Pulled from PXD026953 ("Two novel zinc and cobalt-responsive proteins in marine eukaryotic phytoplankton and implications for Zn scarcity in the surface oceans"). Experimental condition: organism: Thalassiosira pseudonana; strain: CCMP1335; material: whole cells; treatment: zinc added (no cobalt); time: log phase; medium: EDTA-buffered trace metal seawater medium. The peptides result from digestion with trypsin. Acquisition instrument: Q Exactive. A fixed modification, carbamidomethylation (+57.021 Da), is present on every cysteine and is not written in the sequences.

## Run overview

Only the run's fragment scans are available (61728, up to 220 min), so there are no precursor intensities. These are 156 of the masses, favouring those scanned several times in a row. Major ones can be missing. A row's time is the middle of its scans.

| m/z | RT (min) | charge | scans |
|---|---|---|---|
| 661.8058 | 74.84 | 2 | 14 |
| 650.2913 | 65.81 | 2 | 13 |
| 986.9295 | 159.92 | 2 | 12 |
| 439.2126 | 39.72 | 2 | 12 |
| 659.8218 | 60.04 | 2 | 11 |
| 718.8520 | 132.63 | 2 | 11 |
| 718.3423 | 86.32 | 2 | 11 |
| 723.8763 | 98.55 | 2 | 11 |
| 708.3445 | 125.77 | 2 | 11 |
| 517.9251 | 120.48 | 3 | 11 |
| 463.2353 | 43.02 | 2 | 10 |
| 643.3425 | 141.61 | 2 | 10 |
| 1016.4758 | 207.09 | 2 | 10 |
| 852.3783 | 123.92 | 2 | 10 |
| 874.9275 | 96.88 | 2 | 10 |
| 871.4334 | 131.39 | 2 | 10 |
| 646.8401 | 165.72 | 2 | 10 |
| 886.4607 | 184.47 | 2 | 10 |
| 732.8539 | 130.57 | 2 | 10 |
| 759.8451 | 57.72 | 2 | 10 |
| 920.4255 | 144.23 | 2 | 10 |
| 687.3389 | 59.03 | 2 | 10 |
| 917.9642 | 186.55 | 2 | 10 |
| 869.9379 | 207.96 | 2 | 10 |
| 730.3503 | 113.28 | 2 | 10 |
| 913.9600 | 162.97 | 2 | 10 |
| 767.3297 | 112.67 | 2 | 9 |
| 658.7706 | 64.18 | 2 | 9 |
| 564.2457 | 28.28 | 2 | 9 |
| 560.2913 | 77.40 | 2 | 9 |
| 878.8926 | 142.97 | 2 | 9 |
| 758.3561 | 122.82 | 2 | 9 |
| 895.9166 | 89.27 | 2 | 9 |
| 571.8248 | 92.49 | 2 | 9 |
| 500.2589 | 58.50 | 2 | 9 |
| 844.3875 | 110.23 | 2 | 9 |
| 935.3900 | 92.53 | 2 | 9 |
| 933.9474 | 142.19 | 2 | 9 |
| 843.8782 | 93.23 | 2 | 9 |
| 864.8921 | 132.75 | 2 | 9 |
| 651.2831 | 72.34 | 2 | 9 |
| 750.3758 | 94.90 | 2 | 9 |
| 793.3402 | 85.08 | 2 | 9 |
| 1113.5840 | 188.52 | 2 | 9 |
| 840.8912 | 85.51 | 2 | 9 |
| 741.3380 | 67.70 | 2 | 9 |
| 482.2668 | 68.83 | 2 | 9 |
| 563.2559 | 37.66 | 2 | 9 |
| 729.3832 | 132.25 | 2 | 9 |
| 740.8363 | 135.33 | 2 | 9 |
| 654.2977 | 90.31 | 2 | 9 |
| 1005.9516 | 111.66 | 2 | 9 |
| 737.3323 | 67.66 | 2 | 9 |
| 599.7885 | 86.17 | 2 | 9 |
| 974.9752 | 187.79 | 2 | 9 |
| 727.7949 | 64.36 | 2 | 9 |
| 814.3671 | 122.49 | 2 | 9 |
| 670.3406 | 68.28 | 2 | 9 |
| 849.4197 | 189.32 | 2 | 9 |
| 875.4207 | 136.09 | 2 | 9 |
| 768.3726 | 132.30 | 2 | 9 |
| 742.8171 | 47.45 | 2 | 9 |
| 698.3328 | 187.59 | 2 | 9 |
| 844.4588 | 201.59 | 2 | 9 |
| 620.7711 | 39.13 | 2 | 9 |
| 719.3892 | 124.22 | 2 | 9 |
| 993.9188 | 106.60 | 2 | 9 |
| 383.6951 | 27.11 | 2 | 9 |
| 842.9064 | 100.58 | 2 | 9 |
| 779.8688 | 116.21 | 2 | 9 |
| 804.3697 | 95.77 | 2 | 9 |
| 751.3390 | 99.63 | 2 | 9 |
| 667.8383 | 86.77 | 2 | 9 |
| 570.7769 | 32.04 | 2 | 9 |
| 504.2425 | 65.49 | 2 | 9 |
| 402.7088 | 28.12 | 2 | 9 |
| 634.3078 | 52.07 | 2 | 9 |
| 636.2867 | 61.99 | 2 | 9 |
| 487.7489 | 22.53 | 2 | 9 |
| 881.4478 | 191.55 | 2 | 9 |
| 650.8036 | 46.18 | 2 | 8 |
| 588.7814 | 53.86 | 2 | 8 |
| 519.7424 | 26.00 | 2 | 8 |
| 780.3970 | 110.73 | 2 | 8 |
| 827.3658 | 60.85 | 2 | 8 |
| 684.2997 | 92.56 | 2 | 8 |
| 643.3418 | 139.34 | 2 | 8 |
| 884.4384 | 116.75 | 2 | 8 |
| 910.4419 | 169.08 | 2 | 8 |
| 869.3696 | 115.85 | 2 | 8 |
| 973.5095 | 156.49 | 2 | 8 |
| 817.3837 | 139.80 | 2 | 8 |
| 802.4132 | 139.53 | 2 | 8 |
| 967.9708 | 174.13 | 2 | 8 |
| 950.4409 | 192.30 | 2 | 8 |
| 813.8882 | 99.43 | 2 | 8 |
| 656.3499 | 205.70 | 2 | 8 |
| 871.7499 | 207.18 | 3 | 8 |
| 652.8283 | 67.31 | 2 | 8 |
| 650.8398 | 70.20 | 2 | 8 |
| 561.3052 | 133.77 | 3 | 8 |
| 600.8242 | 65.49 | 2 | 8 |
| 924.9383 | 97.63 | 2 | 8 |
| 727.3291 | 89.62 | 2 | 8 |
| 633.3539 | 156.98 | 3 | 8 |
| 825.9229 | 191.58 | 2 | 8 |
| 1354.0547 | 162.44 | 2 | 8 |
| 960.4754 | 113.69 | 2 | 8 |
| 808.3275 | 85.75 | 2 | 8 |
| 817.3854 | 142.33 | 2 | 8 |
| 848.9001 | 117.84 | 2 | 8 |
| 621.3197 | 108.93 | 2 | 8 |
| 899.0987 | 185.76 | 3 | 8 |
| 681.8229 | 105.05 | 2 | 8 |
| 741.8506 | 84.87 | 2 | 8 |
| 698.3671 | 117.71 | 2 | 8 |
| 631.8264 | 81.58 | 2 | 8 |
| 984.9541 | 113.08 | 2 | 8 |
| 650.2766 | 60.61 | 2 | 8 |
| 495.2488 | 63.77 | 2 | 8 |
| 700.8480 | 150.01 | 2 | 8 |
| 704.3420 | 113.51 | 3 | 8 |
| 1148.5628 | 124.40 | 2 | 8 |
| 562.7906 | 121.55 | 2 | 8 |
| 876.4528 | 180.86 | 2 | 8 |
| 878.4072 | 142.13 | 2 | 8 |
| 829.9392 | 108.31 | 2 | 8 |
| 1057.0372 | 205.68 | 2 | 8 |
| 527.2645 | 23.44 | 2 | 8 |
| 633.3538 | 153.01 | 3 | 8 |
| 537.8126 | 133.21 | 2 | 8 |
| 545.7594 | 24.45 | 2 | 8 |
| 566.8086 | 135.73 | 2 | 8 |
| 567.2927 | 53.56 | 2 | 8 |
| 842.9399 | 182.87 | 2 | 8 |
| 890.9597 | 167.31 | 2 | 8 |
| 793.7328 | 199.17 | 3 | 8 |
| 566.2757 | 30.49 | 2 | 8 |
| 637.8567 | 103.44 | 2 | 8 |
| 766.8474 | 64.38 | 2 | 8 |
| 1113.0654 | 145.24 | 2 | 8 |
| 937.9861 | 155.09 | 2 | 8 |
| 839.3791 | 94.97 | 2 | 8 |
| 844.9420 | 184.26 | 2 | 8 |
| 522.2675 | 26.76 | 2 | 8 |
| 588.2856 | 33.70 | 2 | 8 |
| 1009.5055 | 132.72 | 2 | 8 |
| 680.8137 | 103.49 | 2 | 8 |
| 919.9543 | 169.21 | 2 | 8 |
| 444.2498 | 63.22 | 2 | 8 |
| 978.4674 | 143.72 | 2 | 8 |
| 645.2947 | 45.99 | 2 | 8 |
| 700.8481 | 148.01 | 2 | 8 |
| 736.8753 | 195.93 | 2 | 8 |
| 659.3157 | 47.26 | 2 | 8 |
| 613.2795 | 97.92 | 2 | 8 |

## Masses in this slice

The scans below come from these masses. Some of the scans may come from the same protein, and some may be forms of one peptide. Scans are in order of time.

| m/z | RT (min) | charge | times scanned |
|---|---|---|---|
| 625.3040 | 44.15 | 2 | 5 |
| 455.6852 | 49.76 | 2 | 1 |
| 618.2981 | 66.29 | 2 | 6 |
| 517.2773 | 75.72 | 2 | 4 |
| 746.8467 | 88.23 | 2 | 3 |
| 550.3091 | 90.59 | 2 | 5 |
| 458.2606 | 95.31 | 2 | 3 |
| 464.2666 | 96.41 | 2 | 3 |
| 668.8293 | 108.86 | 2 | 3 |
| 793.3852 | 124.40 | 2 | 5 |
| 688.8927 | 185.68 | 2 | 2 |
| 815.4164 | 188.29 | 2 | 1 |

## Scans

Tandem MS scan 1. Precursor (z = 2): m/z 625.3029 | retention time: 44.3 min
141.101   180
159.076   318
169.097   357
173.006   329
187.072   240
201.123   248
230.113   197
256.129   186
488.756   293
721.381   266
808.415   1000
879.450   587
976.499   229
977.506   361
Likeliest peptide: ADSPASSSVSVSR
ID confidence: 90%
Alternative assignments: none
From: Uncharacterized protein (THAPSDRAFT_6529, B8C4K7, Thalassiosira pseudonana)
Labelled peaks: 721.381 = y7+, 808.415 = y8+, 879.450 = y9+, 976.499 = y10+, 488.756 = y10++, 187.072 = b2+, 159.076 = a2+, 141.101 = internal PA-CO, 169.097 = internal PA, 256.129 = internal SPA

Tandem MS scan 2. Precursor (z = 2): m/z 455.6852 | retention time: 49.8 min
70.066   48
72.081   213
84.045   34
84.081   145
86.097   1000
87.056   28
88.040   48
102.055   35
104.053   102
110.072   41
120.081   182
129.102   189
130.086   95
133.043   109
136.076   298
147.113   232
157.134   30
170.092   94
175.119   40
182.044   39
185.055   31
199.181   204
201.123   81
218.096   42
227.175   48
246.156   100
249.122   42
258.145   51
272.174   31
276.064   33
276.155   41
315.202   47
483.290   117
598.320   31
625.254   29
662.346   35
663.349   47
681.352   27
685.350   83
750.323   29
Likeliest peptide: CDMLDEK
ID confidence: 90%
Alternative assignments: none
From: Rab-type small G protein (TpSec4b, B8BY77, Thalassiosira pseudonana)
Labelled peaks: 147.113 = y1+, 276.155 = y2+, 750.323 = y6+, 276.064 = b2+, 129.102 = y1-H2O+, 130.086 = y1-NH3+, 258.145 = y2-H2O+, 133.043 = a1+, 84.045 = E-H2O immonium, 84.081 = K-NH3 immonium, 86.097 = L/I immonium, 88.040 = D immonium, 102.055 = E immonium, 104.053 = M immonium

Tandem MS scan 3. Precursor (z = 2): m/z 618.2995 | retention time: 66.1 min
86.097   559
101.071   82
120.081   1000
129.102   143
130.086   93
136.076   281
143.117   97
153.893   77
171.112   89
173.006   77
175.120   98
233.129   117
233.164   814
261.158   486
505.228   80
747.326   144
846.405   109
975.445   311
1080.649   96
Likeliest peptide: FLEVNQEDNK
ID confidence: 99%
Alternative assignments: none
From: RS1, ribosomal protein 1 (RS1, B8C8K9, Thalassiosira pseudonana)
Labelled peaks: 505.228 = y4+, 747.326 = y6+, 846.405 = y7+, 261.158 = b2+, 975.445 = b8+, 129.102 = y1-H2O+, 130.086 = y1-NH3+, 233.164 = a2+, 86.097 = L/I immonium, 101.071 = Q immonium, 120.081 = F immonium

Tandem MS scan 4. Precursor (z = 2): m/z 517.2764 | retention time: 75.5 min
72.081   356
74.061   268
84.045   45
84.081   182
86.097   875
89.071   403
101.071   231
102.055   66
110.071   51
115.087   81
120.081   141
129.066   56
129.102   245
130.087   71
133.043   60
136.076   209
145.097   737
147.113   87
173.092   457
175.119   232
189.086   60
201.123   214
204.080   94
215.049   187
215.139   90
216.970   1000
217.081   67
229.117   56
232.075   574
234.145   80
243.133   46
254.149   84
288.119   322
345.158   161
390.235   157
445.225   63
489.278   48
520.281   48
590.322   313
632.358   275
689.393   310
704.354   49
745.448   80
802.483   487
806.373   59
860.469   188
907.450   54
Likeliest peptide: ACLVTNSLR
ID confidence: 99%
Alternative assignments: none
From: CobW C-terminal domain-containing protein (THAPSDRAFT_3054, B8BW41, Thalassiosira pseudonana)
Labelled peaks: 175.119 = y1+, 489.278 = y4+, 590.322 = y5+, 689.393 = y6+, 802.483 = y7+, 232.075 = b2+, 345.158 = b3+, 204.080 = a2+, 72.081 = V immonium, 74.061 = T immonium, 86.097 = L/I immonium, 133.043 = C(cam) immonium
Further peaks fit a co-eluting peptide: TADIIEGVSK [z=2] - 147.113 = y1+, 173.092 = b2+, 234.145 = y2+, 288.119 = b3+, 390.235 = y4+, 632.358 = y6+, 745.448 = y7+, 860.469 = y8+

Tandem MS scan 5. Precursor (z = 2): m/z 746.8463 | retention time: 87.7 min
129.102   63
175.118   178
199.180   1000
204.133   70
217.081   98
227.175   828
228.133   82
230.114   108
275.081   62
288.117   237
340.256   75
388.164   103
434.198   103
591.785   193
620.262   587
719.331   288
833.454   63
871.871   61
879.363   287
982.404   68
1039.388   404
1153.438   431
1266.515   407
Likeliest peptide: LILNCCVGESGDR
ID confidence: 99%
Alternative assignments: none
From: 50S ribosomal protein L5, chloroplastic (RL11A, B8BZ86, Thalassiosira pseudonana)
Labelled peaks: 175.118 = y1+, 434.198 = y4+, 620.262 = y6+, 719.331 = y7+, 879.363 = y8+, 1039.388 = y9+, 1153.438 = y10+, 1266.515 = y11+, 227.175 = b2+, 340.256 = b3+, 199.180 = a2+, 217.081 = internal ES, 228.133 = internal LN, 275.081 = internal NC, 388.164 = internal LNC

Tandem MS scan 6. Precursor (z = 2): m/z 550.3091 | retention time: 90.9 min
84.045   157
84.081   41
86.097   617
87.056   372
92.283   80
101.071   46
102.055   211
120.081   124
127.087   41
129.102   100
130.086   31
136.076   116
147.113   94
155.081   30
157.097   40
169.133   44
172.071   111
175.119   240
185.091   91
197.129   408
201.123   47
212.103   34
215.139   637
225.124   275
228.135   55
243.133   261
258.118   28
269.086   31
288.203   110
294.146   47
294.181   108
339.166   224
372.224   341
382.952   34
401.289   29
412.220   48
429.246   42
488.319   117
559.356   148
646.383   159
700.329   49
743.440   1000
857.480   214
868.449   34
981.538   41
Likeliest peptide: ELNPSASIIR
ID confidence: 99%
Alternative assignments: none
From: CobW C-terminal domain-containing protein (THAPSDRAFT_3054, B8BW41, Thalassiosira pseudonana)
Labelled peaks: 175.119 = y1+, 288.203 = y2+, 401.289 = y3+, 488.319 = y4+, 559.356 = y5+, 646.383 = y6+, 743.440 = y7+, 372.224 = y7++, 857.480 = y8+, 429.246 = y8++, 243.133 = b2+, 225.124 = b2-H2O+, 339.166 = b3-H2O+, 102.055 = a1+, 215.139 = a2+, 157.097 = internal PS-CO, 185.091 = internal PS, 201.123 = internal SI, 212.103 = internal NP, 228.135 = internal LN, 412.220 = internal LNPS, 84.045 = E-H2O immonium, 86.097 = L/I immonium, 87.056 = N immonium

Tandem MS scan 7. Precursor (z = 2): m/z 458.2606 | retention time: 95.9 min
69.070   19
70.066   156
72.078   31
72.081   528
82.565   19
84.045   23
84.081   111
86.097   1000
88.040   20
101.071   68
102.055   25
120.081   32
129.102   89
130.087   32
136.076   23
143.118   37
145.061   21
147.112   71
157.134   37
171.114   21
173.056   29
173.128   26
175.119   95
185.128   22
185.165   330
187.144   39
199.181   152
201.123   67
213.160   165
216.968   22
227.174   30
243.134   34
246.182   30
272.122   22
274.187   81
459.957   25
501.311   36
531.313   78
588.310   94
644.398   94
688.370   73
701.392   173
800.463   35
Likeliest peptide: GDVIDGIVK
ID confidence: 95%
Alternative assignments: none
From: RS1, ribosomal protein 1 (RS1, B8C8K9, Thalassiosira pseudonana)
Labelled peaks: 147.112 = y1+, 246.182 = y2+, 531.313 = y5+, 644.398 = y6+, 173.056 = b2+, 272.122 = b3+, 129.102 = y1-H2O+, 130.087 = y1-NH3+, 145.061 = a2+, 143.118 = internal GI-CO, 171.114 = internal GI, 185.165 = internal VI-CO, 213.160 = internal VI, 72.081 = V immonium, 84.081 = K-NH3 immonium, 86.097 = L/I immonium, 88.040 = D immonium

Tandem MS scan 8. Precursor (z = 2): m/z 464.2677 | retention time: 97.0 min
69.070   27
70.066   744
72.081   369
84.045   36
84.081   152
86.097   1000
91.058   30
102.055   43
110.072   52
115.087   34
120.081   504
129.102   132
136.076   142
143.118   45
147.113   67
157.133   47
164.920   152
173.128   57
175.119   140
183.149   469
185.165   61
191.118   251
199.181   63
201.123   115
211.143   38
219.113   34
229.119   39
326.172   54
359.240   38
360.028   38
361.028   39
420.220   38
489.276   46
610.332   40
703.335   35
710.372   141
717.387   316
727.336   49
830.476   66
Likeliest peptide: PIDINSLR
ID confidence: 95%
Alternative assignments: none
From: serine--tRNA ligase (THAPSDRAFT_269399, B8C7Q8, Thalassiosira pseudonana)
Labelled peaks: 175.119 = y1+, 489.276 = y4+, 717.387 = y6+, 830.476 = y7+, 211.143 = b2+, 326.172 = b3+, 183.149 = a2+, 173.128 = internal SL-CO, 201.123 = internal SL, 229.119 = internal ID, 70.066 = P immonium, 86.097 = L/I immonium

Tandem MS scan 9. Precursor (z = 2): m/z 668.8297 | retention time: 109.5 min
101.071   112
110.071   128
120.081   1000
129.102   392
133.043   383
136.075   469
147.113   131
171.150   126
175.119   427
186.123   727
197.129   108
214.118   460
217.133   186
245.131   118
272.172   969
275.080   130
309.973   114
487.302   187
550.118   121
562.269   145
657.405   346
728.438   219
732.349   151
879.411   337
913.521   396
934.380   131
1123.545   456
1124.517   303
Likeliest peptide: NVPFFAQEQEK
ID confidence: 85%
Alternative assignments: none
From: Uncharacterized protein (THAPSDRAFT_3463, B8BXV5, Thalassiosira pseudonana)
Labelled peaks: 147.113 = y1+, 732.349 = y6+, 879.411 = y7+, 1123.545 = y9+, 562.269 = y9++, 214.118 = b2+, 129.102 = y1-H2O+, 186.123 = a2+, 101.071 = Q immonium, 120.081 = F immonium

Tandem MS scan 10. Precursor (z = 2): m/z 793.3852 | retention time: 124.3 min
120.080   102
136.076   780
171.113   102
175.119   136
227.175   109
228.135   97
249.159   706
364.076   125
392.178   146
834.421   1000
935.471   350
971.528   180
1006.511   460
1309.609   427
Likeliest peptide: YLDSTATPGGWVYR
ID confidence: 70%
Alternative assignments: YLDTSATPGGWVYR (prob. 20%)
Another sequence also explains some of the peaks.
From: Uncharacterized protein (THAPSDRAFT_3463, B8BXV5, Thalassiosira pseudonana), if the peptide is right
Labelled peaks (top candidate): 175.119 = y1+, 834.421 = y7+, 935.471 = y8+, 1006.511 = y9+, 1309.609 = y12+, 392.178 = b3+, 249.159 = a2+, 136.076 = Y immonium

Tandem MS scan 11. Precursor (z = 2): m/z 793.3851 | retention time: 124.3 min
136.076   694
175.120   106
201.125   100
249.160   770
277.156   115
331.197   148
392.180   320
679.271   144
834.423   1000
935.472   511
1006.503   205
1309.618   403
Likeliest peptide: YLDSTATPGGWVYR
ID confidence: 65%
Alternative assignments: YLDTSATPGGWVYR (prob. 20%)
Another sequence also explains some of the peaks.
From: Uncharacterized protein (THAPSDRAFT_3463, B8BXV5, Thalassiosira pseudonana), if the peptide is right
Labelled peaks (top candidate): 175.120 = y1+, 834.423 = y7+, 935.472 = y8+, 1006.503 = y9+, 1309.618 = y12+, 277.156 = b2+, 392.180 = b3+, 249.160 = a2+, 136.076 = Y immonium

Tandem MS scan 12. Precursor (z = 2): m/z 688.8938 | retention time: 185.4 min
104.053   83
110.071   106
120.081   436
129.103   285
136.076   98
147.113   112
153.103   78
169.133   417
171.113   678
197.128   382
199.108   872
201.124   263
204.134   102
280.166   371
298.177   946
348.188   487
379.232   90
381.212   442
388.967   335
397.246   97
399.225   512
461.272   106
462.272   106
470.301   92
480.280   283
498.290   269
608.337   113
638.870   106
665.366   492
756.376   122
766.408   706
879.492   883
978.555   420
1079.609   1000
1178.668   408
Likeliest peptide: TPVTVLTGFLGSGK
ID confidence: 99%
Alternative assignments: none
From: CobW C-terminal domain-containing protein (THAPSDRAFT_3054, B8BW41, Thalassiosira pseudonana)
Labelled peaks: 147.113 = y1+, 204.134 = y2+, 348.188 = y4+, 461.272 = y5+, 608.337 = y6+, 665.366 = y7+, 766.408 = y8+, 879.492 = y9+, 978.555 = y10+, 1079.609 = y11+, 1178.668 = y12+, 199.108 = b2+, 298.177 = b3+, 399.225 = b4+, 498.290 = b5+, 129.103 = y1-H2O+, 280.166 = b3-H2O+, 381.212 = b4-H2O+, 480.280 = b5-H2O+, 171.113 = a2+, 169.133 = internal PV-CO, 197.128 = internal PV, 201.124 = internal VT, 397.246 = internal PVTV, 120.081 = F immonium

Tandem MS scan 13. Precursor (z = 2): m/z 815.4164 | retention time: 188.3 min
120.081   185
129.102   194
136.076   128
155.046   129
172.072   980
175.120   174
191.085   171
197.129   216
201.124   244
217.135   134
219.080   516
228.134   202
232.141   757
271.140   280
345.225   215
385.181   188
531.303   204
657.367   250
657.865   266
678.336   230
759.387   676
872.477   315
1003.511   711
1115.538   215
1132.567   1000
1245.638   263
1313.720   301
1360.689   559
Likeliest peptide: GNVNLEMLNNWIGR
ID confidence: 90%
Alternative assignments: none
From: CobW C-terminal domain-containing protein (THAPSDRAFT_3054, B8BW41, Thalassiosira pseudonana)
Labelled peaks: 175.120 = y1+, 232.141 = y2+, 345.225 = y3+, 531.303 = y4+, 759.387 = y6+, 872.477 = y7+, 1003.511 = y8+, 1132.567 = y9+, 1245.638 = y10+, 172.072 = b2+, 271.140 = b3+, 385.181 = b4+, 1115.538 = y9-NH3+, 155.046 = b2-NH3+, 228.134 = internal NL

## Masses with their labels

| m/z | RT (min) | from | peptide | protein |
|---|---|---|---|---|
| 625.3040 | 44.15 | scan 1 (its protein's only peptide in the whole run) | ADSPASSSVSVSR | Uncharacterized protein (B8C4K7) (rests on one peptide) |
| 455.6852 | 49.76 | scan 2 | CDMLDEK | TpSec4b |
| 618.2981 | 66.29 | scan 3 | FLEVNQEDNK | RS1 |
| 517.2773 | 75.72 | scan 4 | ACLVTNSLR | CobW C-terminal domain-containing protein (B8BW41) |
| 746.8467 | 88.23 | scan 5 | LILNCCVGESGDR | RL11A |
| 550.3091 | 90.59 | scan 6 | ELNPSASIIR | CobW C-terminal domain-containing protein (B8BW41) |
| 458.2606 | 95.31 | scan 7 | GDVIDGIVK | RS1 |
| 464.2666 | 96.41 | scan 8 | PIDINSLR | serine--tRNA ligase (B8C7Q8) |
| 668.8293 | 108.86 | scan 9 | NVPFFAQEQEK | Uncharacterized protein (B8BXV5) |
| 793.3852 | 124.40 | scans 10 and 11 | YLDSTATPGGWVYR (uncertain) | Uncharacterized protein (B8BXV5), if the peptide is right |
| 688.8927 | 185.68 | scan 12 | TPVTVLTGFLGSGK | CobW C-terminal domain-containing protein (B8BW41) |
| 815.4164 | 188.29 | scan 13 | GNVNLEMLNNWIGR | CobW C-terminal domain-containing protein (B8BW41) |

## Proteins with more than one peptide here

- Scans 3 and 7: 2 peptides of RS1, ribosomal protein 1 (RS1, B8C8K9, Thalassiosira pseudonana). These scans cover residues 160-169 and 189-197 of its 287 residues.
- Scans 4, 6, 12 and 13: 4 peptides of CobW C-terminal domain-containing protein (THAPSDRAFT_3054, B8BW41, Thalassiosira pseudonana). These scans cover residues 5-18, 182-191, 242-255 and 328-336 of its 391 residues.